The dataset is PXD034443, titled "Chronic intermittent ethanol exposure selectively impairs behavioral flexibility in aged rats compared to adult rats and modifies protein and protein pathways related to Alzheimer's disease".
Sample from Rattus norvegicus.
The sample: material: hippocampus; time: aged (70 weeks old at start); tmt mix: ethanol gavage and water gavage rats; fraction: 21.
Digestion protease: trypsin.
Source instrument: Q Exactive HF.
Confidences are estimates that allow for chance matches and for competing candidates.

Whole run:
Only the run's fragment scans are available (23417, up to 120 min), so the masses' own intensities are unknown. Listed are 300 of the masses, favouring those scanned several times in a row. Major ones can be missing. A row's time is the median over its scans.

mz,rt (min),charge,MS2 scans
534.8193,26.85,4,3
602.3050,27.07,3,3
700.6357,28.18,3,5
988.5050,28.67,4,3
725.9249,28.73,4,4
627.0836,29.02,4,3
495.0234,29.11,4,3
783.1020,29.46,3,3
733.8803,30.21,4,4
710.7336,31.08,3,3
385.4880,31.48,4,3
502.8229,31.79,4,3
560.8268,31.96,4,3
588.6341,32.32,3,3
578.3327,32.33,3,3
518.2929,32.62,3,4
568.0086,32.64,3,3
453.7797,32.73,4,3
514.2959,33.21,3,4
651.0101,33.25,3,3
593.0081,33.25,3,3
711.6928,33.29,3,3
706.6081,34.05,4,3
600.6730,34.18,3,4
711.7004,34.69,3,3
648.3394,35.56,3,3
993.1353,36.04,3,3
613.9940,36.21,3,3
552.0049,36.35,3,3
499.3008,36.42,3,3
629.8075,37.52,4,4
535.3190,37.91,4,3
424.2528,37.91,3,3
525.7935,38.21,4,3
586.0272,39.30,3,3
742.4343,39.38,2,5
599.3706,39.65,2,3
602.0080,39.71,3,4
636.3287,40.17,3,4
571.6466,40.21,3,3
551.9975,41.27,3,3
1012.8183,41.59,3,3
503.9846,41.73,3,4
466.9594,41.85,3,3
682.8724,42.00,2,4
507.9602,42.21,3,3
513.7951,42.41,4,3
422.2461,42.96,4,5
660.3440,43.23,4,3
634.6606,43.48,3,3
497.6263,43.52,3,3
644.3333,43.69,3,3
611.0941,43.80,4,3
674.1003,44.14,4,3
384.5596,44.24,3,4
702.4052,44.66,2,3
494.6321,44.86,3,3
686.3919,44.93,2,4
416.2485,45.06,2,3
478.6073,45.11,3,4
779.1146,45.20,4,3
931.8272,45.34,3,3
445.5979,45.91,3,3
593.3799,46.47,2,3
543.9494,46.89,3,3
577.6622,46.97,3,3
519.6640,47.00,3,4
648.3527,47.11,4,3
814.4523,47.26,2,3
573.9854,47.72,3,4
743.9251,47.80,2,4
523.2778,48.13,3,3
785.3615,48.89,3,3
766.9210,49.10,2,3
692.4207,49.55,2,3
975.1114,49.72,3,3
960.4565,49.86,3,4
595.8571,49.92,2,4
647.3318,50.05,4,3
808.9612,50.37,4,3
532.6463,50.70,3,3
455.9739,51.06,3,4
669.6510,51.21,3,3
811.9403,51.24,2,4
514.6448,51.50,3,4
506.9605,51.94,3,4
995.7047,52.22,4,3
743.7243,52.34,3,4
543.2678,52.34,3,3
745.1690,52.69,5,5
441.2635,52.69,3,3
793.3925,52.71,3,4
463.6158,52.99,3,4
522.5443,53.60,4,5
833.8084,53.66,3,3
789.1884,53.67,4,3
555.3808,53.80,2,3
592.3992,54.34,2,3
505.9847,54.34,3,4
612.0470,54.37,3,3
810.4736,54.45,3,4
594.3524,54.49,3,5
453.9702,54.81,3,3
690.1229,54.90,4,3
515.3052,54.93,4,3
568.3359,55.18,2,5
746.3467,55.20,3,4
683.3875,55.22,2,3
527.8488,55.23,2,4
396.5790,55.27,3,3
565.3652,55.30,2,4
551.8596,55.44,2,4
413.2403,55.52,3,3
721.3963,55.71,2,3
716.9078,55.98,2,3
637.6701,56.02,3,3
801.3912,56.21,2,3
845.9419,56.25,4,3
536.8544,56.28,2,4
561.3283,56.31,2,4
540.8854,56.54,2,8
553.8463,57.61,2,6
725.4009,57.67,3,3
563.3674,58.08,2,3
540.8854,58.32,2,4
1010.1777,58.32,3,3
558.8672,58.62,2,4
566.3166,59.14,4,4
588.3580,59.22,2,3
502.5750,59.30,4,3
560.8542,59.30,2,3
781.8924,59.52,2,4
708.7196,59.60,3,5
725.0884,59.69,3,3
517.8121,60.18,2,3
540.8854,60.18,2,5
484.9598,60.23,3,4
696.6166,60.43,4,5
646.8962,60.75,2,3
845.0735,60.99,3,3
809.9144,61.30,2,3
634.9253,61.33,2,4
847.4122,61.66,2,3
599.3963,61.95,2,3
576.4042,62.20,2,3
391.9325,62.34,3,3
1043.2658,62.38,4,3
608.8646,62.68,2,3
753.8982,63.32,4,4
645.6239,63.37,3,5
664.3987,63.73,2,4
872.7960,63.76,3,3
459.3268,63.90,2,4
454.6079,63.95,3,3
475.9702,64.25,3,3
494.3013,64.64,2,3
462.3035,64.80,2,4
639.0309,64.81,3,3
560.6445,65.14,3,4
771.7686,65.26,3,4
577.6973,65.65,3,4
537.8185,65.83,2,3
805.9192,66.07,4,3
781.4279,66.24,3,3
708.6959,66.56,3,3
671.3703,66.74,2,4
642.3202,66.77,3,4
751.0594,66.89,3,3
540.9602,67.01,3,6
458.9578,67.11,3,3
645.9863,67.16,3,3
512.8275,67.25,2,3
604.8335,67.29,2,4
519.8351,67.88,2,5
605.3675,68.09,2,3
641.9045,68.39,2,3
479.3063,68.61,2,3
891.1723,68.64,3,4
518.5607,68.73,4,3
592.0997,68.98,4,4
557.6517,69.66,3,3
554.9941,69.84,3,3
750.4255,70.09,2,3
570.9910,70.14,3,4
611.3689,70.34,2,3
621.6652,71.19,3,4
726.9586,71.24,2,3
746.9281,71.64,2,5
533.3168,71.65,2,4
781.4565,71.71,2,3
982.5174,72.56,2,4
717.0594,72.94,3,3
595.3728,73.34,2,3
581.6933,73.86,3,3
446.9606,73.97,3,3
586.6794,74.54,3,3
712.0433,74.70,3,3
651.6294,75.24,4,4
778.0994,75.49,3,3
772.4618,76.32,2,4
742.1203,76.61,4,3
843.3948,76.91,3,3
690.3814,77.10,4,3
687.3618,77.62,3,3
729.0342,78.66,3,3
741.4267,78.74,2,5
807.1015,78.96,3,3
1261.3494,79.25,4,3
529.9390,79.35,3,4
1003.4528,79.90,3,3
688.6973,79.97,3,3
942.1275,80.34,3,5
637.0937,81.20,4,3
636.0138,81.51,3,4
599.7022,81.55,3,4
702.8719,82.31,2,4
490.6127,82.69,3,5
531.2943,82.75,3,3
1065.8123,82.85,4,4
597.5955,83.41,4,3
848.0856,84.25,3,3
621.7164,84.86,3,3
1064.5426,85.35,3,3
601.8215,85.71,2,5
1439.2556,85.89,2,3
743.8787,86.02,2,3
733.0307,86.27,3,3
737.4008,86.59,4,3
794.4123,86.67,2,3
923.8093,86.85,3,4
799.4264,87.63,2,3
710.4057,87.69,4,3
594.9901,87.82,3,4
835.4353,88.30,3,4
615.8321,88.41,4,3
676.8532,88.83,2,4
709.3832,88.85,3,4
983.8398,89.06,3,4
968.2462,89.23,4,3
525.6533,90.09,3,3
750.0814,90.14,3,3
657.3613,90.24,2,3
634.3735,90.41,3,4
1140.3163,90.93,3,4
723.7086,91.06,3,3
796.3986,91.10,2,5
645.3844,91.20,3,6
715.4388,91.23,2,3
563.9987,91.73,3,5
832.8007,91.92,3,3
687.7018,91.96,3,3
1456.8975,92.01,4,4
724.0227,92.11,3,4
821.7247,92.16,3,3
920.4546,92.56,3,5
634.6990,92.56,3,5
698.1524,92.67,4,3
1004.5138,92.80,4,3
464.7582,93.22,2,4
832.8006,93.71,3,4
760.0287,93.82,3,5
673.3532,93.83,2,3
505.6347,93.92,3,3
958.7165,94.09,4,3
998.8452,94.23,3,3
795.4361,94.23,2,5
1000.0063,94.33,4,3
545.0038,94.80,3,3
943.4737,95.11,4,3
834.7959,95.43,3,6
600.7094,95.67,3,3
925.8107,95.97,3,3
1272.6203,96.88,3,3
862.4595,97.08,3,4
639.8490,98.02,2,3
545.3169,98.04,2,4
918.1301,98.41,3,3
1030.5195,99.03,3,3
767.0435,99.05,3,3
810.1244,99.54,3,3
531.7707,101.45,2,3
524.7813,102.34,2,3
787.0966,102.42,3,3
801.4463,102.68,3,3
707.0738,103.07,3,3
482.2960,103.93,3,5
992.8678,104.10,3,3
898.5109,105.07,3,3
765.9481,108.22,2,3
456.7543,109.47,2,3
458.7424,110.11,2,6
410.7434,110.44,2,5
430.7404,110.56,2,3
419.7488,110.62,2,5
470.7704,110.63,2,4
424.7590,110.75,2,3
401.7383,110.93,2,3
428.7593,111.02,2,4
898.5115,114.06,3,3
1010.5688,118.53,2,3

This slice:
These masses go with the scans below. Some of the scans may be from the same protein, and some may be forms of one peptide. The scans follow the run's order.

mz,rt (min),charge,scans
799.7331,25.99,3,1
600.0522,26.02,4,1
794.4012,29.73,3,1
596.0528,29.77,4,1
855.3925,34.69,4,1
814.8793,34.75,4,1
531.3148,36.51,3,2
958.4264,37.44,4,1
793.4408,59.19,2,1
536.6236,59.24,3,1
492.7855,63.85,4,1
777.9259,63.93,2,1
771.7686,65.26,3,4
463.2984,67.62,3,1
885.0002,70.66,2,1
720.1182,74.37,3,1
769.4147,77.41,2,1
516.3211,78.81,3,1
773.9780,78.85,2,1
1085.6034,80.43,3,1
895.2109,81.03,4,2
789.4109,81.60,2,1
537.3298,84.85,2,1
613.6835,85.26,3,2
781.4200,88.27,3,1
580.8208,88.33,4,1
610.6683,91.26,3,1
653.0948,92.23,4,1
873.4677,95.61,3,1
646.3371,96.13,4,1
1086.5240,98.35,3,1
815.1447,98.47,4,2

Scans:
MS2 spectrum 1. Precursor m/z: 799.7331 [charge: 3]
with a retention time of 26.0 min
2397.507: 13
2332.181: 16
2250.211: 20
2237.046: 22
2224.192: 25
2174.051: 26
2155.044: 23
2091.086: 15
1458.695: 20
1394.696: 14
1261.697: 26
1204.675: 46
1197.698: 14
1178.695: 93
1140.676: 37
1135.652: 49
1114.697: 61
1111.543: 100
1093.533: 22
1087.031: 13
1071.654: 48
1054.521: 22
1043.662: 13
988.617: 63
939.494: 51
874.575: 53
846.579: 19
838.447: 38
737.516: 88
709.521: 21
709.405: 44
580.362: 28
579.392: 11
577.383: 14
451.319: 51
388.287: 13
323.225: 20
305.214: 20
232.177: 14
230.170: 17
Best candidate: (tmtpro)-K(tmtpro)HNM(ox)C(triox)GDTEEEK(tmtpro) (90%)
Source protein: Glutathione S-transferase Mu 5 (Gstm5, Q9Z1B2)
Ions assigned: {"tag ion": 305.214, "y(1)": 451.319, "y(2)": 580.362, "y(3)": 709.405, "a(1)": 709.521, "b(1)": 737.516, "y(4)": 838.447, "a(2)": 846.579, "b(2)": 874.575, "y(5)": 939.494, "b(3)": 988.617, "y(6)": 1054.521, "b(4)-CH4SO": 1071.654, "y(7)-H2O": 1093.533, "y(7)": 1111.543, "b(4)": 1135.652, "b(7)-CH4SO": 1394.696, "b(7)": 1458.695}

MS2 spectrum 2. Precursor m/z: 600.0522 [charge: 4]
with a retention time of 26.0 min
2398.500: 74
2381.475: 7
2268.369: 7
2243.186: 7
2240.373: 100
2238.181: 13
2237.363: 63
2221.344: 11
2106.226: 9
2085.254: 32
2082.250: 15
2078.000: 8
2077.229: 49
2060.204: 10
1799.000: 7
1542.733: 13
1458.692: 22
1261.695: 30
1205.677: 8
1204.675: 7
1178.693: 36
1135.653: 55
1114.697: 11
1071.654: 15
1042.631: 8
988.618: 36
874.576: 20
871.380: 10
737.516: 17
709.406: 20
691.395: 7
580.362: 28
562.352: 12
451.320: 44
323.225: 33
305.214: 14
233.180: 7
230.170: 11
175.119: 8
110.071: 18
Same neutral mass as scan 1, in a different charge state and at about the same time. Shared peaks include that scan's b(1), b(2), b(3), b(4), b(7), y(1), y(2) and y(3).
Best candidate: (tmtpro)-K(tmtpro)HNM(ox)C(triox)GDTEEEK(tmtpro) (85%)
Source protein: Glutathione S-transferase Mu 5 (Gstm5, Q9Z1B2)
Ions assigned: {"H immonium": 110.071, "tag ion": 305.214, "y(1)": 451.320, "y(2)-H2O": 562.352, "y(2)": 580.362, "y(3)-H2O": 691.395, "y(3)": 709.406, "b(1)": 737.516, "b(2)": 874.576, "b(3)": 988.618, "b(4)-CH4SO": 1071.654, "b(4)": 1135.653, "b(7)": 1458.692}

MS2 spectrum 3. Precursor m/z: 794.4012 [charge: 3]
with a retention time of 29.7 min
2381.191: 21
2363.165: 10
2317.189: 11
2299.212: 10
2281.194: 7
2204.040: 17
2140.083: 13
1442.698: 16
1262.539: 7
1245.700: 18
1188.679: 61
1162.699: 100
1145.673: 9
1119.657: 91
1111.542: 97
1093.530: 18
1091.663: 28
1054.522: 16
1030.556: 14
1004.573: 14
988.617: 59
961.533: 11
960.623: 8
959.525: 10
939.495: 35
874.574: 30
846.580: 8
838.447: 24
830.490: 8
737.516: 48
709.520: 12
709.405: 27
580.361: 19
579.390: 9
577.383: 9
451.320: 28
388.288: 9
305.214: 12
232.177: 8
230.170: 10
Compared with scan 1, this peptide measures about 16.00 Da lighter. The peaks in common include that scan's b(3), y(1), y(2), y(3), y(4), y(5), y(6) and y(7). Moved by the same mass: that scan's b(4) to 1119.657, b(7) to 1442.698.
Best candidate: (tmtpro)-K(tmtpro)HNMC(triox)GDTEEEK(tmtpro) (90%)
Source protein: Glutathione S-transferase Mu 5 (Gstm5, Q9Z1B2)
Ions assigned: {"tag ion": 305.214, "y(1)": 451.320, "y(2)": 580.361, "y(3)": 709.405, "a(1)": 709.520, "b(1)": 737.516, "y(4)": 838.447, "a(2)": 846.580, "b(2)": 874.574, "y(5)": 939.495, "a(3)": 960.623, "b(3)": 988.617, "y(6)": 1054.522, "a(4)": 1091.663, "y(7)-H2O": 1093.530, "y(7)": 1111.542, "b(4)": 1119.657, "y(8)": 1262.539, "b(7)": 1442.698, "parent": 2381.191}

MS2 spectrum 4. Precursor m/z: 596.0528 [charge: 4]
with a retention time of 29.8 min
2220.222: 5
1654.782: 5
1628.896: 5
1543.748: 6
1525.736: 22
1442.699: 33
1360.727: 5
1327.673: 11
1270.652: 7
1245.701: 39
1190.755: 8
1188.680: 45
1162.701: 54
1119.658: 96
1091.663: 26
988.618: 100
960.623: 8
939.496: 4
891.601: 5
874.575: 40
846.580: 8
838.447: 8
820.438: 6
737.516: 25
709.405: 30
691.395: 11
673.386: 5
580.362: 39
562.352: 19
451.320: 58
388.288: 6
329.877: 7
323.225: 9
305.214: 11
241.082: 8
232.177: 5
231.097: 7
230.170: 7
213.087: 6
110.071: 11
The same neutral mass as scan 3, in a different charge state and at about the same time. The peaks in common include that scan's b(3), b(4), b(7), y(1), y(2), y(3), y(4) and y(5).
Best candidate: (tmtpro)-K(tmtpro)HNMC(triox)GDTEEEK(tmtpro) (90%)
Source protein: Glutathione S-transferase Mu 5 (Gstm5, Q9Z1B2)
Ions assigned: {"H immonium": 110.071, "int(TE-H2O)": 213.087, "int(TE)": 231.097, "tag ion": 305.214, "y(1)": 451.320, "y(2)-H2O": 562.352, "y(2)": 580.362, "y(3)-H2O": 691.395, "y(3)": 709.405, "b(1)": 737.516, "y(4)-H2O": 820.438, "y(4)": 838.447, "a(2)": 846.580, "b(2)": 874.575, "y(5)": 939.496, "a(3)": 960.623, "b(3)": 988.618, "a(4)": 1091.663, "b(4)": 1119.658, "b(5)": 1270.652, "b(6)": 1327.673, "b(7)": 1442.699, "b(8)-H2O": 1525.736, "b(8)": 1543.748, "b(9)-H2O": 1654.782}

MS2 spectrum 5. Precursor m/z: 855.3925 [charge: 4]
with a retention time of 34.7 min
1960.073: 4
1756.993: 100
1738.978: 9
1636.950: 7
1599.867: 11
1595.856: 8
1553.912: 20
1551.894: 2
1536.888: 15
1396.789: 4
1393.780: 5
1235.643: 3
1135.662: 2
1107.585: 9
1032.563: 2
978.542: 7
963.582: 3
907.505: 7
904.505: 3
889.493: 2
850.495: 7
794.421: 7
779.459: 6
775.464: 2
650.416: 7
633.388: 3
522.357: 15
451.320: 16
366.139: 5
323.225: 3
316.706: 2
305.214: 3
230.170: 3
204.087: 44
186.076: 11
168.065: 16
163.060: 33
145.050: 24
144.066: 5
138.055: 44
Best candidate: (tmtpro)-N(HexNAc2Hex9)ATLAEQAK(tmtpro) (90%)
Source protein: Hypoxia up-regulated protein 1 (Hyou1, Q63617)
Ions assigned: {"oxonium HexNAc fragment": 138.055, "oxonium HexNAc fragment": 144.066, "oxonium HexNAc-2H2O": 168.065, "oxonium HexNAc-H2O": 186.076, "oxonium HexNAc": 204.087, "tag ion": 305.214, "oxonium HexHexNAc": 366.139, "y(1)": 451.320, "y(2)": 522.357, "y(3)-NH3": 633.388, "y(3)": 650.416, "b(5)": 775.464, "y(4)": 779.459, "y(5)": 850.495, "b(6)": 904.505, "y(6)": 963.582, "b(7)": 1032.563, "y(8)": 1135.662, "Y0": 1553.912, "Y1": 1756.993, "Y2": 1960.073}

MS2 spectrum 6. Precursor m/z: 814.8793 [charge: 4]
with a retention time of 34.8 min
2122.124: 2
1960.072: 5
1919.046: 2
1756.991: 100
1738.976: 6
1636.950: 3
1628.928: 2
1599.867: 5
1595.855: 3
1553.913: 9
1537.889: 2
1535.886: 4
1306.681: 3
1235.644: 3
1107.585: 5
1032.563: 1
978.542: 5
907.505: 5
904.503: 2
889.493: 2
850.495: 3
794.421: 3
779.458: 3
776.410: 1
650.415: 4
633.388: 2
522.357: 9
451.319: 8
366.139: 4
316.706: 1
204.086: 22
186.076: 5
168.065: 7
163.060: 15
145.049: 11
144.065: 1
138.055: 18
Best candidate: (tmtpro)-N(HexNAc2Hex8)ATLAEQAK(tmtpro) (90%)
Source protein: Hypoxia up-regulated protein 1 (Hyou1, Q63617)
Ions assigned: {"oxonium HexNAc fragment": 138.055, "oxonium HexNAc fragment": 144.065, "oxonium HexNAc-2H2O": 168.065, "oxonium HexNAc-H2O": 186.076, "oxonium HexNAc": 204.086, "oxonium HexHexNAc": 366.139, "y(1)": 451.319, "y(2)": 522.357, "y(3)-NH3": 633.388, "y(3)": 650.415, "y(4)": 779.458, "y(5)": 850.495, "b(6)": 904.503, "b(7)": 1032.563, "Y0": 1553.913, "Y1": 1756.991, "Y2": 1960.072, "Y3": 2122.124}

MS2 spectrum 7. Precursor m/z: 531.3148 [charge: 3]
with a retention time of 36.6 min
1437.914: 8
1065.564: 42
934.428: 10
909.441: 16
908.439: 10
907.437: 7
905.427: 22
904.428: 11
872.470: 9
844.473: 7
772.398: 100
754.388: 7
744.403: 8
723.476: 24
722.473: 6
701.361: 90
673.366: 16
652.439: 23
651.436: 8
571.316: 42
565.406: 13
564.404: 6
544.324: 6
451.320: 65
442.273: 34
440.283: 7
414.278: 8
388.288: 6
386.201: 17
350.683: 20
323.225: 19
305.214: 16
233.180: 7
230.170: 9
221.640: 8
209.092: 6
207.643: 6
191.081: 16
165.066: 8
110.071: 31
Best candidate: (tmtpro)-HEEAVASLK(tmtpro) (99%)
Source protein: Disks large homolog 3 (Dlg3, Q62936)
Ions assigned: {"H immonium": 110.071, "b(1)^2": 221.640, "tag ion": 305.214, "b(3)^2": 350.683, "b(4)^2": 386.201, "a(1)": 414.278, "b(1)": 442.273, "y(1)": 451.320, "y(2)": 564.404, "b(2)": 571.316, "y(3)": 651.436, "y(4)": 722.473}

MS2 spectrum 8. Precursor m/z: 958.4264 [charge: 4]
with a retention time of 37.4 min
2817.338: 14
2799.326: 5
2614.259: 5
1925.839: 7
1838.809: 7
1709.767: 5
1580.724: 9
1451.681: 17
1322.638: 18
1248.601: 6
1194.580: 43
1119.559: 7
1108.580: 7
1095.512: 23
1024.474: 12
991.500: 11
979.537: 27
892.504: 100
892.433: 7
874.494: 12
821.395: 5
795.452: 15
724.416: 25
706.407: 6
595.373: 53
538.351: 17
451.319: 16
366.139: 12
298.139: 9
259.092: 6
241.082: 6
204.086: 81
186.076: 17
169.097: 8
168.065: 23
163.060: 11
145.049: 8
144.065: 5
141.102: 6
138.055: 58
Best candidate: (tmtpro)-EN(HexNAc2Hex5)GTDAVQEEEESPAEGSK(tmtpro) (90%)
Source protein: Hypoxia up-regulated protein 1 (Hyou1, Q63617)
Ions assigned: {"oxonium HexNAc fragment": 138.055, "int(PA-CO)": 141.102, "oxonium HexNAc fragment": 144.065, "oxonium HexNAc-2H2O": 168.065, "int(PA)": 169.097, "oxonium HexNAc-H2O": 186.076, "oxonium HexNAc": 204.086, "int(EE-H2O)": 241.082, "int(EE)": 259.092, "int(PAE)": 298.139, "oxonium HexHexNAc": 366.139, "y(1)": 451.319, "y(2)": 538.351, "y(3)": 595.373, "y(4)-H2O": 706.407, "y(4)": 724.416, "y(5)": 795.452, "b(5)": 821.395, "y(6)-H2O": 874.494, "b(6)": 892.433, "y(6)": 892.504, "y(7)": 979.537, "b(7)": 991.500, "y(8)": 1108.580, "b(8)": 1119.559, "b(9)": 1248.601, "Y0": 2614.259, "Y1": 2817.338}

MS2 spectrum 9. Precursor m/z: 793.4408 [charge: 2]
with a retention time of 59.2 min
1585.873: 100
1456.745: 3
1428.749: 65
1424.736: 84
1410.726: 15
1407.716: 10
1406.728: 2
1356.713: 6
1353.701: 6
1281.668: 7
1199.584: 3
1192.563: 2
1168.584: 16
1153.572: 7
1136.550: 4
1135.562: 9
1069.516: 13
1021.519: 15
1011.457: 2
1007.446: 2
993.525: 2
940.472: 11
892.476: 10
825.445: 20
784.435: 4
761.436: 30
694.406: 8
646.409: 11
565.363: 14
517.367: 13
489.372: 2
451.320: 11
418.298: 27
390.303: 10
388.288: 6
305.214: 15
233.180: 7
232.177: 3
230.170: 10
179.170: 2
Best candidate: (tmtpro)-LVEDMENK(tmtpro) (99%)
Source protein: F-actin-capping protein subunit beta (Capzb, Q5XI32)
Ions assigned: {"tag ion": 305.214, "a(1)": 390.303, "b(1)": 418.298, "y(1)": 451.320, "a(2)": 489.372, "b(2)": 517.367, "y(2)": 565.363, "b(3)": 646.409, "y(3)": 694.406, "b(4)": 761.436, "parent-H2O^2": 784.435, "y(4)": 825.445, "b(5)": 892.476, "y(5)": 940.472, "a(6)": 993.525, "b(6)": 1021.519, "y(6)": 1069.516, "b(7)": 1135.562, "y(7)": 1168.584, "parent": 1585.873}

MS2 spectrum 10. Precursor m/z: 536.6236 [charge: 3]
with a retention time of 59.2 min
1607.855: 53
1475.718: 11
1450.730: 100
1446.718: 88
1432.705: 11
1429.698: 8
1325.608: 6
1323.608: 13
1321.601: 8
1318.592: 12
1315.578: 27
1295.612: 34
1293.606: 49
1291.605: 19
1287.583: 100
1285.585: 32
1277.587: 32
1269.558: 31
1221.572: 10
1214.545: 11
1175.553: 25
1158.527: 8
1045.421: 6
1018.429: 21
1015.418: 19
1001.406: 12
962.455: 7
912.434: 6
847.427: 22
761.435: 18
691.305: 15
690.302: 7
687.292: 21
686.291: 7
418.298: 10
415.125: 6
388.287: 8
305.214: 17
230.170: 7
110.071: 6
Best candidate: none found

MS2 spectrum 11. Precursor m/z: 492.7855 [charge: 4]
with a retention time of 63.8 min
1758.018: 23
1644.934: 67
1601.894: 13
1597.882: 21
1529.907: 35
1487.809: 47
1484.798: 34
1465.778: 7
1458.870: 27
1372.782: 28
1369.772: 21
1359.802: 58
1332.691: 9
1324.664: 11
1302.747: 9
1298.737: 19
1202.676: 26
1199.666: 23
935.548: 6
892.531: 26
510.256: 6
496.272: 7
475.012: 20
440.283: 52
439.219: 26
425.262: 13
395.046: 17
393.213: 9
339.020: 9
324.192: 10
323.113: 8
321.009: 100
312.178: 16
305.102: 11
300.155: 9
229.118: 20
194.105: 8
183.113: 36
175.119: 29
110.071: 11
Best candidate: not identified

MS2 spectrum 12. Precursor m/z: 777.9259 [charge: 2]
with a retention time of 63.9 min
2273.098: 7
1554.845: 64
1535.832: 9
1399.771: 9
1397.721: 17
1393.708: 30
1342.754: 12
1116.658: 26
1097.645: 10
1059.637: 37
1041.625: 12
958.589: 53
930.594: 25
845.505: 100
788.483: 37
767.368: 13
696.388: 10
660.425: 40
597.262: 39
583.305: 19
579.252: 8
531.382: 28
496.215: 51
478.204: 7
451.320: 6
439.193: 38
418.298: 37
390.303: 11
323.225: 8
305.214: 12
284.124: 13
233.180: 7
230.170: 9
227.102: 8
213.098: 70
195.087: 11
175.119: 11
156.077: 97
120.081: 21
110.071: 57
Best candidate: (tmtpro)-LLAADADLNTPH (45%)
Source protein: RCG49167, isoform CRA_a (rCG_49167, A6IGP9), if the peptide is right
Ions assigned: {"H immonium": 110.071, "y(1)": 156.077, "tag ion": 305.214, "a(1)": 390.303, "b(1)": 418.298, "b(2)": 531.382, "y(7)": 767.368, "b(5)": 788.483, "b(11)": 1399.771, "parent": 1554.845}

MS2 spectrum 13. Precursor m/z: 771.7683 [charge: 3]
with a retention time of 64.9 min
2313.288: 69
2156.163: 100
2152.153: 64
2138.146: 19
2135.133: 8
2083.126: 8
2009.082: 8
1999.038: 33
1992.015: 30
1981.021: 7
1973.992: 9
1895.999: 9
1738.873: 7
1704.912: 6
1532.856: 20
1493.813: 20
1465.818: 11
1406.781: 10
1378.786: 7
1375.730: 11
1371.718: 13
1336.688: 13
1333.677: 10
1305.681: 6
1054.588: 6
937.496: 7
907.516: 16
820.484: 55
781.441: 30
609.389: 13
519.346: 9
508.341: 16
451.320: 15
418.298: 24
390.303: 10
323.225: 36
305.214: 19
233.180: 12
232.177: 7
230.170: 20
Best candidate: (tmtpro)-LESFM(ox)ETGK(tmtpro)GASK(tmtpro) (90%)
Source protein: Interferon-inducible double-stranded RNA-dependent protein kinase activator A (Prkra, Q4V8C7)
Ions assigned: {"tag ion": 305.214, "a(1)": 390.303, "b(1)": 418.298, "y(1)": 451.320, "a(2)": 519.346, "y(3)": 609.389, "b(4)": 781.441, "y(9)": 1532.856, "b(10)": 1704.912, "y(12)": 1895.999, "parent": 2313.288}

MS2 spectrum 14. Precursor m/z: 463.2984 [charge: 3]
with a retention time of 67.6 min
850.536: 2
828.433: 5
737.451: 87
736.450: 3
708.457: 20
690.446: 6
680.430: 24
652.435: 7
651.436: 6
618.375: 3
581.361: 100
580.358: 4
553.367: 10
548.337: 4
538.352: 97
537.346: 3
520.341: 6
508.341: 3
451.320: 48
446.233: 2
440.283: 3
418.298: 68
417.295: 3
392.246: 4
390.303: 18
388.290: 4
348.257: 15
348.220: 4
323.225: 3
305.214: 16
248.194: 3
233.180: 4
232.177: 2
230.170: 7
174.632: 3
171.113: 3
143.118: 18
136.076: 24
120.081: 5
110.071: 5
Best candidate: (tmtpro)-IYVGLSK(tmtpro) (99%)
Source protein: SWI/SNF related, matrix associated, actin dependent regulator of chromatin, subfamily a, member 5 (Smarca5, A0A8I5ZQQ5)
Ions assigned: {"Y immonium": 136.076, "int(GL-CO)": 143.118, "int(GL)": 171.113, "tag ion": 305.214, "a(1)": 390.303, "b(1)": 418.298, "y(1)": 451.320, "y(2)-H2O": 520.341, "y(2)": 538.352, "a(2)": 553.367, "b(2)": 581.361, "y(3)": 651.436, "a(3)": 652.435, "b(3)": 680.430, "y(4)-H2O": 690.446, "y(4)": 708.457, "b(4)": 737.451, "b(5)": 850.536}

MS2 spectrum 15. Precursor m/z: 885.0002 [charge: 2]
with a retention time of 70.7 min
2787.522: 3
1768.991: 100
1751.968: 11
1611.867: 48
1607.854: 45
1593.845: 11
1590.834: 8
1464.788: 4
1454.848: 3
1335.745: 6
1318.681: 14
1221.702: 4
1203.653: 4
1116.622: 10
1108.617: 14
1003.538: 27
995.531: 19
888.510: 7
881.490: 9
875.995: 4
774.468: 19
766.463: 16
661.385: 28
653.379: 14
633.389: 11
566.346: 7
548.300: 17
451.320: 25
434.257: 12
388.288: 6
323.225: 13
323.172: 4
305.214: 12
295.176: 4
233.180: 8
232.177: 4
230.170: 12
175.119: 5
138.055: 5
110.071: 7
Best candidate: (tmtpro)-ENIINDLSDK(tmtpro) (99%)
Source protein: RB1-inducible coiled-coil protein 1 (Rb1cc1, D3ZHK4)
Ions assigned: {"tag ion": 305.214, "b(1)": 434.257, "y(1)": 451.320, "b(2)": 548.300, "y(2)": 566.346, "a(3)": 633.389, "y(3)": 653.379, "b(3)": 661.385, "y(4)": 766.463, "b(4)": 774.468, "parent-H2O^2": 875.995, "y(5)": 881.490, "b(5)": 888.510, "y(6)": 995.531, "b(6)": 1003.538, "y(7)": 1108.617, "b(7)": 1116.622, "b(8)": 1203.653, "y(8)": 1221.702, "b(9)": 1318.681, "y(9)": 1335.745, "parent": 1768.991}

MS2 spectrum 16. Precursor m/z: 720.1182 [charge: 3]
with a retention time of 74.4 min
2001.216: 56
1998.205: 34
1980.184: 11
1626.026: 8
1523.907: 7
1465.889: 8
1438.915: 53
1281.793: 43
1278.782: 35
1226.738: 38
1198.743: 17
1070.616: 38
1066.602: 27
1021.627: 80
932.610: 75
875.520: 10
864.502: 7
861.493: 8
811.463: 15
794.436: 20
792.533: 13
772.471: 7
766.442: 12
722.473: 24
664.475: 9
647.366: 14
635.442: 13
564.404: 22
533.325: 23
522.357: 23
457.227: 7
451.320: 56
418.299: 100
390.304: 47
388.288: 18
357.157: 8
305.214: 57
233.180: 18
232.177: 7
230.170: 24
Best candidate: (tmtpro)-IDNFK(tmtpro)PLSLAK(tmtpro) (99%)
Source protein: Transmembrane protein 43 (Tmem43, Q5XIP9)
Ions assigned: {"tag ion": 305.214, "a(1)": 390.304, "b(1)": 418.299, "y(1)": 451.320, "y(2)": 522.357, "b(2)": 533.325, "y(3)": 635.442, "b(3)": 647.366, "y(4)": 722.473, "a(4)": 766.442, "b(4)": 794.436, "y(6)": 932.610, "a(5)": 1198.743, "b(5)": 1226.738, "b(8)": 1523.907, "y(9)": 1626.026}

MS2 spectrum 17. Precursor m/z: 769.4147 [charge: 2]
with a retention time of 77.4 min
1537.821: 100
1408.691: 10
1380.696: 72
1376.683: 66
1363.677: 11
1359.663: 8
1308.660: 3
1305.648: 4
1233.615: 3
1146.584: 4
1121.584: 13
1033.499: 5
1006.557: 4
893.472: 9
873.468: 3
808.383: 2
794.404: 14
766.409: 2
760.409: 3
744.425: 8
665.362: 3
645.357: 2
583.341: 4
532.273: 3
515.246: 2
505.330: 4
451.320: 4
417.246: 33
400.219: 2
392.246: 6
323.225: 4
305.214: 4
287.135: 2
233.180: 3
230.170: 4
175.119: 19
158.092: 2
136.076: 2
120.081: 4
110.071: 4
Best candidate: (tmtpro)-SIC(cam)EVLDLER (99%)
Source protein: Protein DEK (Dek, Q6AXS3)
Ions assigned: {"y(1)-NH3": 158.092, "y(1)": 175.119, "y(2)-NH3": 287.135, "tag ion": 305.214, "b(1)": 392.246, "y(3)-NH3": 400.219, "y(3)": 417.246, "b(2)": 505.330, "y(4)-NH3": 515.246, "y(4)": 532.273, "y(5)": 645.357, "b(3)": 665.362, "y(6)": 744.425, "parent-H2O^2": 760.409, "a(4)": 766.409, "b(4)": 794.404, "y(7)": 873.468, "b(5)": 893.472, "b(6)": 1006.557, "y(8)": 1033.499, "b(7)": 1121.584, "y(9)": 1146.584, "parent": 1537.821}

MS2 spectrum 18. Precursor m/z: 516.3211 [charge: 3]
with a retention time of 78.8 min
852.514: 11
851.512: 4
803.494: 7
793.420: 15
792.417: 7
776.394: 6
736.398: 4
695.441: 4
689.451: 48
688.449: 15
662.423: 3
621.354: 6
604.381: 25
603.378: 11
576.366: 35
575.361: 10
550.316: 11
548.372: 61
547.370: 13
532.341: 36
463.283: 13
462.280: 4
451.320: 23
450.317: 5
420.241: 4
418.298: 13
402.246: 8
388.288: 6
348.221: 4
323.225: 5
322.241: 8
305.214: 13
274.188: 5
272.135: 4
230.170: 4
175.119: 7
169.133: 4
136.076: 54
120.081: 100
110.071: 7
Best candidate: (tmtpro)-SAILYFPK(tmtpro) (99%)
Source protein: Alpha-1-antiproteinase (Serpina1, P17475)
Ions assigned: {"F immonium": 120.081, "Y immonium": 136.076, "tag ion": 305.214, "y(3)^2": 348.221, "y(1)": 451.320, "b(2)": 463.283, "y(2)": 548.372, "b(3)": 576.366, "b(4)": 689.451, "y(3)": 695.441, "b(5)": 852.514}

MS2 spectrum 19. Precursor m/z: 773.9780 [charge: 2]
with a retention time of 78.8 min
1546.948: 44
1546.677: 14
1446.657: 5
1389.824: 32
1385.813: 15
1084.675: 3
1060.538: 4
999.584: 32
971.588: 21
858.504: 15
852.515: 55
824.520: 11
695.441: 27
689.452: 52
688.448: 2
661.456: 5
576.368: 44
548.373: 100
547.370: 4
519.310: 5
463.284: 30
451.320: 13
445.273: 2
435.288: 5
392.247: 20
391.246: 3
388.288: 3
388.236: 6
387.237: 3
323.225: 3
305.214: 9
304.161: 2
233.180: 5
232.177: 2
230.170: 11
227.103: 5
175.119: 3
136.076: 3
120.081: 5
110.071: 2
The same neutral mass as scan 18, in a different charge state and at about the same time. Shared peaks include scan 18's b(2), b(3), b(4), b(5), y(1), y(2) and y(3).
Best candidate: (tmtpro)-SAILYFPK(tmtpro) (99%)
Source protein: Alpha-1-antiproteinase (Serpina1, P17475)
Ions assigned: {"F immonium": 120.081, "Y immonium": 136.076, "tag ion": 305.214, "b(1)": 392.247, "a(2)": 435.288, "b(2)-H2O": 445.273, "y(1)": 451.320, "b(2)": 463.284, "y(2)": 548.373, "b(3)": 576.368, "a(4)": 661.456, "b(4)": 689.452, "y(3)": 695.441, "a(5)": 824.520, "b(5)": 852.515, "y(4)": 858.504, "y(5)": 971.588, "b(6)": 999.584, "y(6)": 1084.675, "parent": 1546.948}

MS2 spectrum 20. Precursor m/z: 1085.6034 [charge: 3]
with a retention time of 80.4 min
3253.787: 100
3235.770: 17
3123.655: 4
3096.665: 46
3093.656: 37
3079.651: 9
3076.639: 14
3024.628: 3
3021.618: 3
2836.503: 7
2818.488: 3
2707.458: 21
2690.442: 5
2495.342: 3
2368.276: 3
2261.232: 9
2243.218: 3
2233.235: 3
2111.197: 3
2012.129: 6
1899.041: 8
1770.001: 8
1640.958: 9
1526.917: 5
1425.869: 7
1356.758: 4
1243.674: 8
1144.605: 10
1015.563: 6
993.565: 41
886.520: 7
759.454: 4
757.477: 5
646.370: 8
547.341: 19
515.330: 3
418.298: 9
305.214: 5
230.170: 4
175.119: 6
Best candidate: (tmtpro)-LEPLEEEVIEENTK(tmtpro)PHIMLVQR (99%)
Source protein: N-terminal EF-hand calcium-binding protein 1 (Necab1, Q9ESB5)
Ions assigned: {"y(1)": 175.119, "tag ion": 305.214, "b(1)": 418.298, "y(4)": 515.330, "b(2)": 547.341, "y(5)": 646.370, "b(4)": 757.477, "y(6)": 759.454, "b(5)": 886.520, "y(8)": 993.565, "b(6)": 1015.563, "b(7)": 1144.605, "b(8)": 1243.674, "b(9)": 1356.758, "y(9)": 1425.869, "y(10)": 1526.917, "y(11)": 1640.958, "y(12)": 1770.001, "y(13)": 1899.041, "y(14)": 2012.129, "y(15)": 2111.197, "y(20)-H2O": 2690.442}

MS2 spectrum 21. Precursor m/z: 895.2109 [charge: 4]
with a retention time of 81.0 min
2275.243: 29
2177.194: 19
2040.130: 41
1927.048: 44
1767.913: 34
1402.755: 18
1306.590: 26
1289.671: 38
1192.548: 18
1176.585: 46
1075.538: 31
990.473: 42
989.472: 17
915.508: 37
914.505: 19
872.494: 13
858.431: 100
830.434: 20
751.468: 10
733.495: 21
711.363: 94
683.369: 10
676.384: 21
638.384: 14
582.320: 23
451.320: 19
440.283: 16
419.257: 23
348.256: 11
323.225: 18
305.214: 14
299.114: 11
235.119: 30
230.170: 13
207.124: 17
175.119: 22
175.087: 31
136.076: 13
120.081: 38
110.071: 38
Best candidate: none found

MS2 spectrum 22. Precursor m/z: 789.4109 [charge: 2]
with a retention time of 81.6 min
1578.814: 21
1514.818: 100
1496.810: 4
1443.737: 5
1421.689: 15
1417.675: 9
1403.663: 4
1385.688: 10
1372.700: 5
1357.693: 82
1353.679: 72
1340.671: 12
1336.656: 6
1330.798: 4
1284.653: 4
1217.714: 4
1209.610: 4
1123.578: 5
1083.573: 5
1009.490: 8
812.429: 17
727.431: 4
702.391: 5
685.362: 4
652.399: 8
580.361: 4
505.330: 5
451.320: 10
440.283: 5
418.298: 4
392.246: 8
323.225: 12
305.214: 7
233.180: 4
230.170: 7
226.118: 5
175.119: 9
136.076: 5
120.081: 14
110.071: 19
Best candidate: (tmtpro)-SIFC(cam)PLM(ox)SFR (90%)
Source protein: WD repeat domain 13 (Wdr13, G3V6Q3)
Ions assigned: {"F immonium": 120.081, "y(1)": 175.119, "tag ion": 305.214, "b(1)": 392.246, "b(2)": 505.330, "b(3)": 652.399, "y(6)-CH4SO": 702.391, "b(4)": 812.429, "y(8)-CH4SO": 1009.490, "b(9)-H2O": 1385.688}

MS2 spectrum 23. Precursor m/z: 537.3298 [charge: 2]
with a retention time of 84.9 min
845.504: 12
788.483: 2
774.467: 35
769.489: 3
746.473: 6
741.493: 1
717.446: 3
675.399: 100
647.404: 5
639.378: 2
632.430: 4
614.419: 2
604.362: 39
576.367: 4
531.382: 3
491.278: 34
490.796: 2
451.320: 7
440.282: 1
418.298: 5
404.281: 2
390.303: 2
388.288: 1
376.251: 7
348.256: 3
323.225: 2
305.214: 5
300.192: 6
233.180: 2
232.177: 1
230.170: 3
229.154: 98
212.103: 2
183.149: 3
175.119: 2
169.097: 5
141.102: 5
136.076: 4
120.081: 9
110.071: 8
Best candidate: (tmtpro)-ADIAVAPL (95%)
Source protein: Glutamate receptor 3 (Gria3, P19492) (or a close relative)
Ions assigned: {"int(AP-CO)": 141.102, "int(AP)": 169.097, "y(2)": 229.154, "y(3)": 300.192, "tag ion": 305.214, "a(1)": 348.256, "b(1)": 376.251, "b(2)": 491.278, "a(3)": 576.367, "b(3)": 604.362, "a(4)": 647.404, "b(4)": 675.399, "a(5)": 746.473, "b(5)": 774.467, "b(6)": 845.504}

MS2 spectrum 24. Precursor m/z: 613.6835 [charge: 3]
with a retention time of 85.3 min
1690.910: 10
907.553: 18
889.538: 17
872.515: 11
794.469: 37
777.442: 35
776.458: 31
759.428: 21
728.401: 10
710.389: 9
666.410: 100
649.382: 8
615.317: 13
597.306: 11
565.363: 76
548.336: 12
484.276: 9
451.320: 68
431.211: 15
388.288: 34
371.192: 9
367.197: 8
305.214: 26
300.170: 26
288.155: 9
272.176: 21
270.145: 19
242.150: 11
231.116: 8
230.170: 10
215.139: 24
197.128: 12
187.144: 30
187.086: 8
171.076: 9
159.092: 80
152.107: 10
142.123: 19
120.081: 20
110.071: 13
Best candidate: LTSTVMLWLQTNK(tmtpro) (99%)
Source protein: F-actin-capping protein subunit beta (Capzb, Q5XI32)
Ions assigned: {"W immonium": 159.092, "a(2)": 187.144, "b(2)-H2O": 197.128, "b(2)": 215.139, "int(VM)": 231.116, "int(LQ)": 242.150, "int(STV-H2O)": 270.145, "int(LW-CO)": 272.176, "int(STV)": 288.155, "int(LW)": 300.170, "tag ion": 305.214, "int(MLW)": 431.211, "y(1)": 451.320, "b(5)-H2O": 484.276, "y(2)-NH3": 548.336, "y(2)": 565.363, "b(6)-H2O": 615.317, "y(3)-NH3": 649.382, "y(3)": 666.410, "b(7)-H2O": 728.401, "y(4)-H2O": 776.458, "y(4)-NH3": 777.442, "y(4)": 794.469, "y(5)-H2O": 889.538, "y(5)": 907.553}

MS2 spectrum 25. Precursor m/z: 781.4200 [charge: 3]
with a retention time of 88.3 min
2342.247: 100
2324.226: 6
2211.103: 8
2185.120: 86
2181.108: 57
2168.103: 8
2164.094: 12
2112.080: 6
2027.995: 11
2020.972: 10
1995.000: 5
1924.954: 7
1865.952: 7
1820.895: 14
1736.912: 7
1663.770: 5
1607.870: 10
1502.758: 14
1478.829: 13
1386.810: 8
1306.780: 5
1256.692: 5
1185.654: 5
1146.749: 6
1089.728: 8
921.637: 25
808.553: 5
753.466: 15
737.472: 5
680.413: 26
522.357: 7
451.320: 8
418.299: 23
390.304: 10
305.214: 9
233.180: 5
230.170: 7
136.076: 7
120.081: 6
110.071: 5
Best candidate: not identified

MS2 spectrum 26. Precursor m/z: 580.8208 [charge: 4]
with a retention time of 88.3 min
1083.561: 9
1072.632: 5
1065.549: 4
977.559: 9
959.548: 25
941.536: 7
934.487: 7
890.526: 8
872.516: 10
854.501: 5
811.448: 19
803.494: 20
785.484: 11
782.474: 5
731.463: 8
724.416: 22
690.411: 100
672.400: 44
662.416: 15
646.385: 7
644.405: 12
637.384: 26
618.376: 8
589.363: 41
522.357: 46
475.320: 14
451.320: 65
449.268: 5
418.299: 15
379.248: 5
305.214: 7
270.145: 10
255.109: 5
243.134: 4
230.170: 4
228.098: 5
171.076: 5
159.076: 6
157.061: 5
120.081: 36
Best candidate: (tmtpro)-LGNTISSLFGGGTSSDAK(tmtpro) (99%)
Source protein: Hypoxia up-regulated protein 1 (Hyou1, Q63617)
Ions assigned: {"F immonium": 120.081, "int(GT)": 159.076, "tag ion": 305.214, "b(1)": 418.299, "y(1)": 451.320, "b(2)": 475.320, "y(2)": 522.357, "b(3)": 589.363, "y(3)": 637.384, "a(4)": 662.416, "b(4)-H2O": 672.400, "b(4)": 690.411, "y(4)": 724.416, "b(5)-H2O": 785.484, "b(5)": 803.494, "y(5)": 811.448, "b(6)-H2O": 872.516, "b(6)": 890.526, "b(7)-H2O": 959.548, "b(7)": 977.559, "y(9)-H2O": 1065.549, "b(8)-H2O": 1072.632, "y(9)": 1083.561}

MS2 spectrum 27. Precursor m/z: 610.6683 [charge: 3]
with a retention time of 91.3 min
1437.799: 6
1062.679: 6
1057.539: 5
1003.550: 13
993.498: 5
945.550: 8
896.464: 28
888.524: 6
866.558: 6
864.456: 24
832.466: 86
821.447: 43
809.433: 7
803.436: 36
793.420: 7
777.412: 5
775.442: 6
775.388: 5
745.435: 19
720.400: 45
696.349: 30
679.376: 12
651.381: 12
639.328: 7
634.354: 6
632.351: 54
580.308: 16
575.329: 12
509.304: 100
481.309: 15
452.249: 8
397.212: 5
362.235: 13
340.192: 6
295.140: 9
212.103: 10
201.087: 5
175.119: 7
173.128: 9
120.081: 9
Best candidate: (tmtpro)-GFPNTISIGGLFM(ox)R (99%)
Source protein: Glutamate receptor 3 (Gria3, P19492)
Ions assigned: {"F immonium": 120.081, "y(1)": 175.119, "int(PN)": 212.103, "b(1)": 362.235, "a(2)": 481.309, "b(2)": 509.304, "y(5)-CH4SO": 575.329, "y(6)-CH4SO": 632.351, "y(5)": 639.328, "y(6)": 696.349, "b(4)": 720.400, "y(7)-CH4SO": 745.435, "b(5)-H2O": 803.436, "y(7)": 809.433, "b(5)": 821.447, "y(8)-CH4SO": 832.466, "y(8)": 896.464, "y(9)-CH4SO": 945.550, "b(7)-H2O": 1003.550}

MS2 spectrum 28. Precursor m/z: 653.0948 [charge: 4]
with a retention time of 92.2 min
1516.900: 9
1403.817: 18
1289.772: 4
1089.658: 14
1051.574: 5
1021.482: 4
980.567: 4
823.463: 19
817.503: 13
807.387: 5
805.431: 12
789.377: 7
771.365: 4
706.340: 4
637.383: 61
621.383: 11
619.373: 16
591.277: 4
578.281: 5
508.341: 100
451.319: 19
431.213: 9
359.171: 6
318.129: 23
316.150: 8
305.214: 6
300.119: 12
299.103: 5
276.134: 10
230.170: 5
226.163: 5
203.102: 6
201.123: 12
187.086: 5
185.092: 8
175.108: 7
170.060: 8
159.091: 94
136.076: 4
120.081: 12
Best candidate: unidentified

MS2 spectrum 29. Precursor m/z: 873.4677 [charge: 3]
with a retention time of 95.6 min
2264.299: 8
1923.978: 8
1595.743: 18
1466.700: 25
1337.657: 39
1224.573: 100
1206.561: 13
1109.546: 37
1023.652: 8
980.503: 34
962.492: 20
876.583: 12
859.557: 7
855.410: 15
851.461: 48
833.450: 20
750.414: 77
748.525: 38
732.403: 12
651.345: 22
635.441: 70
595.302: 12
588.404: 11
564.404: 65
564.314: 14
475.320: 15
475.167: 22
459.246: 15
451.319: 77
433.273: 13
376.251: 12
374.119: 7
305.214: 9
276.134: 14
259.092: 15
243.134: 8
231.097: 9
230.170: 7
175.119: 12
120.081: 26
Best candidate: (tmtpro)-QMSVTEEDLEEFQLALK(tmtpro) (99%)
Source protein: N-terminal EF-hand calcium-binding protein 1 (Necab1, Q9ESB5)
Ions assigned: {"F immonium": 120.081, "int(TE)": 231.097, "int(LE)": 243.134, "int(EE)": 259.092, "int(FQ)": 276.134, "tag ion": 305.214, "int(EED)": 374.119, "b(1)": 433.273, "y(1)": 451.319, "int(TEED)": 475.167, "b(2)": 564.314, "y(2)": 564.404, "y(3)": 635.441, "b(3)": 651.345, "b(4)-H2O": 732.403, "y(4)": 748.525, "b(4)": 750.414, "b(5)-H2O": 833.450, "b(5)": 851.461, "y(5)-NH3": 859.557, "y(5)": 876.583, "b(6)-H2O": 962.492, "b(6)": 980.503, "y(6)": 1023.652, "b(7)": 1109.546, "b(8)-H2O": 1206.561, "b(8)": 1224.573, "b(9)": 1337.657, "b(10)": 1466.700, "b(11)": 1595.743}

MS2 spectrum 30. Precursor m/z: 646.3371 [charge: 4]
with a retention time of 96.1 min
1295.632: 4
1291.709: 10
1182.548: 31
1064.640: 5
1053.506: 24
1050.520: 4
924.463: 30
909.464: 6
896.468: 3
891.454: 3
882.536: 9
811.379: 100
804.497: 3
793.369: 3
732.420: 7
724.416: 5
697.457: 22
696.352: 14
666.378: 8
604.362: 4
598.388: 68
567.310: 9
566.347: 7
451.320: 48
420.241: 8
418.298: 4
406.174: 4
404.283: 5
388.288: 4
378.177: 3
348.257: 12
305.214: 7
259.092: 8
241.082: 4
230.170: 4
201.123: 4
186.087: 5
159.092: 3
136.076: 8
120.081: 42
Best candidate: (tmtpro)-DFEDIEEIGSGGFGQVFK(tmtpro) (99%)
Source protein: Interferon-induced, double-stranded RNA-activated protein kinase (Eif2ak2, Q63184)
Ions assigned: {"F immonium": 120.081, "int(GQ)": 186.087, "int(EE-H2O)": 241.082, "int(EE)": 259.092, "tag ion": 305.214, "b(1)": 420.241, "y(1)": 451.320, "b(2)": 567.310, "y(2)": 598.388, "b(3)": 696.352, "y(3)": 697.457, "b(4)-H2O": 793.369, "b(4)": 811.379, "y(5)": 882.536, "a(5)": 896.468, "b(5)": 924.463, "b(6)": 1053.506, "b(7)": 1182.548, "b(8)": 1295.632}

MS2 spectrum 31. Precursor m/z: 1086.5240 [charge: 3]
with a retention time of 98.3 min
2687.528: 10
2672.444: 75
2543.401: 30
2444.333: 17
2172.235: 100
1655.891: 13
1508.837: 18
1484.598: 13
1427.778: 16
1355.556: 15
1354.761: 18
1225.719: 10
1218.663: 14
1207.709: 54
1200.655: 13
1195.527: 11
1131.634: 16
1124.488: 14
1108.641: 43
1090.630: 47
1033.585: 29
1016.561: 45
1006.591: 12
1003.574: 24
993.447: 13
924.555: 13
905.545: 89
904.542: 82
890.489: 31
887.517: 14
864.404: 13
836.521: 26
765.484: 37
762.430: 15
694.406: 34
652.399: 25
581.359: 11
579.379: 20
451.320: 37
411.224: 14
Best candidate: (tmtpro)-ETLNQLQSLQNSLEC(cam)AMETTEEQTR (90%)
Source protein: N-terminal EF-hand calcium-binding protein 1 (Necab1, Q9ESB5)
Ions assigned: {"b(4)": 762.430, "y(7)": 864.404, "b(5)": 890.489, "y(8)": 993.447, "b(6)": 1003.574, "y(9)": 1124.488, "b(7)": 1131.634, "y(10)": 1195.527, "b(8)-H2O": 1200.655, "b(8)": 1218.663, "y(11)": 1355.556, "y(12)": 1484.598}
Probable co-eluting peptide: (tmtpro)-YIAIASTTVETAEPEK(tmtpro)EVEPALELLEPIDQK(tmtpro) (4+, m/z 1085.61): y(1) 451.320, y(2) 579.379, b(2) 581.359, b(3) 652.399, y(3) 694.406, b(4) 765.484, b(5) 836.521, y(5) 904.542, y(6) 1033.585

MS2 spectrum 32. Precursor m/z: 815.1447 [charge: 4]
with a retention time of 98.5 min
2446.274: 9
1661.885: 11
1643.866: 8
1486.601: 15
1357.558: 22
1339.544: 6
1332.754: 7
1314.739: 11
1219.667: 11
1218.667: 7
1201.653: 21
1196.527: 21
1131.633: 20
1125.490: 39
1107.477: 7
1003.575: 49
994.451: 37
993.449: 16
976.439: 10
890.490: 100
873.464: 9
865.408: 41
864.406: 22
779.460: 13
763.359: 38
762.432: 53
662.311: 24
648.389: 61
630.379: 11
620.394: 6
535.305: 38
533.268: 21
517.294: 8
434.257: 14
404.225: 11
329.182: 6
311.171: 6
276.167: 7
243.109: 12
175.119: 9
Same neutral mass as scan 31, at another charge and at about the same time. Recurring here: that scan's b(4), b(5), b(6), b(7), b(8), y(7) and y(8).
Best candidate: (tmtpro)-ETLNQLQSLQNSLEC(cam)AMETTEEQTR (99%)
Source protein: N-terminal EF-hand calcium-binding protein 1 (Necab1, Q9ESB5)
Ions assigned: {"y(1)": 175.119, "int(NQ)": 243.109, "y(2)": 276.167, "int(TLN-H2O)": 311.171, "int(TLN)": 329.182, "y(3)": 404.225, "b(1)": 434.257, "b(2)-H2O": 517.294, "y(4)": 533.268, "b(2)": 535.305, "a(3)": 620.394, "b(3)-H2O": 630.379, "b(3)": 648.389, "y(5)": 662.311, "b(4)": 762.432, "y(6)": 763.359, "y(7)": 864.406, "b(5)-NH3": 873.464, "b(5)": 890.490, "y(8)": 993.449, "b(6)": 1003.575, "b(7)": 1131.633, "b(8)": 1218.667, "b(12)-NH3": 1643.866}

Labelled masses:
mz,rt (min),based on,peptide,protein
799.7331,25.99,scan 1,(tmtpro)-K(tmtpro)HNM(ox)C(triox)GDTEEEK(tmtpro),Gstm5
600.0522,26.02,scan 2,(tmtpro)-K(tmtpro)HNM(ox)C(triox)GDTEEEK(tmtpro),Gstm5
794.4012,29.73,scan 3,(tmtpro)-K(tmtpro)HNMC(triox)GDTEEEK(tmtpro),Gstm5
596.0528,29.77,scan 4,(tmtpro)-K(tmtpro)HNMC(triox)GDTEEEK(tmtpro),Gstm5
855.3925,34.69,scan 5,(tmtpro)-N(HexNAc2Hex9)ATLAEQAK(tmtpro),Hyou1
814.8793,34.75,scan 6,(tmtpro)-N(HexNAc2Hex8)ATLAEQAK(tmtpro),Hyou1
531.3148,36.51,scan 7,(tmtpro)-HEEAVASLK(tmtpro),Dlg3
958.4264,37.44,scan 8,(tmtpro)-EN(HexNAc2Hex5)GTDAVQEEEESPAEGSK(tmtpro),Hyou1
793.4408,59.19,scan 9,(tmtpro)-LVEDMENK(tmtpro),Capzb
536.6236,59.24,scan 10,unknown,-
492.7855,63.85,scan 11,unknown,-
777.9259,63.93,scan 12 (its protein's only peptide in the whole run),(tmtpro)-LLAADADLNTPH (only a guess),"RCG49167, isoform CRA_a (A6IGP9), if the peptide is right (rests on one peptide)"
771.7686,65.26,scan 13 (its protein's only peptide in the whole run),(tmtpro)-LESFM(ox)ETGK(tmtpro)GASK(tmtpro),Prkra (rests on one peptide)
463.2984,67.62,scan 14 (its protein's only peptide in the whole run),(tmtpro)-IYVGLSK(tmtpro),Smarca5 (rests on one peptide)
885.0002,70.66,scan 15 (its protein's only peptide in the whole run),(tmtpro)-ENIINDLSDK(tmtpro),Rb1cc1 (rests on one peptide)
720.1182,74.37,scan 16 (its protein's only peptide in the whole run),(tmtpro)-IDNFK(tmtpro)PLSLAK(tmtpro),Tmem43 (rests on one peptide)
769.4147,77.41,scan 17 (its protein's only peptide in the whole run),(tmtpro)-SIC(cam)EVLDLER,Dek (rests on one peptide)
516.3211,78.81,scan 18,(tmtpro)-SAILYFPK(tmtpro),Serpina1
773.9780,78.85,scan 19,(tmtpro)-SAILYFPK(tmtpro),Serpina1
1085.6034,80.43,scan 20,(tmtpro)-LEPLEEEVIEENTK(tmtpro)PHIMLVQR,Necab1
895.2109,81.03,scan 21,unknown,-
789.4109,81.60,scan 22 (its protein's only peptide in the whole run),(tmtpro)-SIFC(cam)PLM(ox)SFR,Wdr13 (rests on one peptide)
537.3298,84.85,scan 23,(tmtpro)-ADIAVAPL,Gria3 (or a close relative)
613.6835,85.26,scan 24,LTSTVMLWLQTNK(tmtpro),Capzb
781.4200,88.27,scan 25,unknown,-
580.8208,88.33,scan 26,(tmtpro)-LGNTISSLFGGGTSSDAK(tmtpro),Hyou1
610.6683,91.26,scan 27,(tmtpro)-GFPNTISIGGLFM(ox)R,Gria3
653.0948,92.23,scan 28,unknown,-
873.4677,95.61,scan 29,(tmtpro)-QMSVTEEDLEEFQLALK(tmtpro),Necab1
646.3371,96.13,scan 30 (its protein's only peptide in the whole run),(tmtpro)-DFEDIEEIGSGGFGQVFK(tmtpro),Eif2ak2 (rests on one peptide)
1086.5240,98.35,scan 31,(tmtpro)-ETLNQLQSLQNSLEC(cam)AMETTEEQTR,Necab1
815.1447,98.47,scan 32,(tmtpro)-ETLNQLQSLQNSLEC(cam)AMETTEEQTR,Necab1

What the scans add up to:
- Scans 5, 6, 8 and 26: 3 peptides of Hypoxia up-regulated protein 1 (Hyou1, Q63617). These scans cover residues 577-613 and 869-877 of its 999 residues.
- Scans 9 and 24: 2 peptides of F-actin-capping protein subunit beta (Capzb, Q5XI32). These scans cover residues 169-181 and 216-223 of its 272 residues.
- Scans 20, 29, 31 and 32: 3 peptides of N-terminal EF-hand calcium-binding protein 1 (Necab1, Q9ESB5). These scans cover residues 138-162 and 235-273 of its 352 residues.
- Scans 23 and 27: 2 peptides of Glutamate receptor 3 (Gria3, P19492). These scans cover residues 23-36 and 496-503 of its 888 residues. 1 of the peptides could also come from a close relative.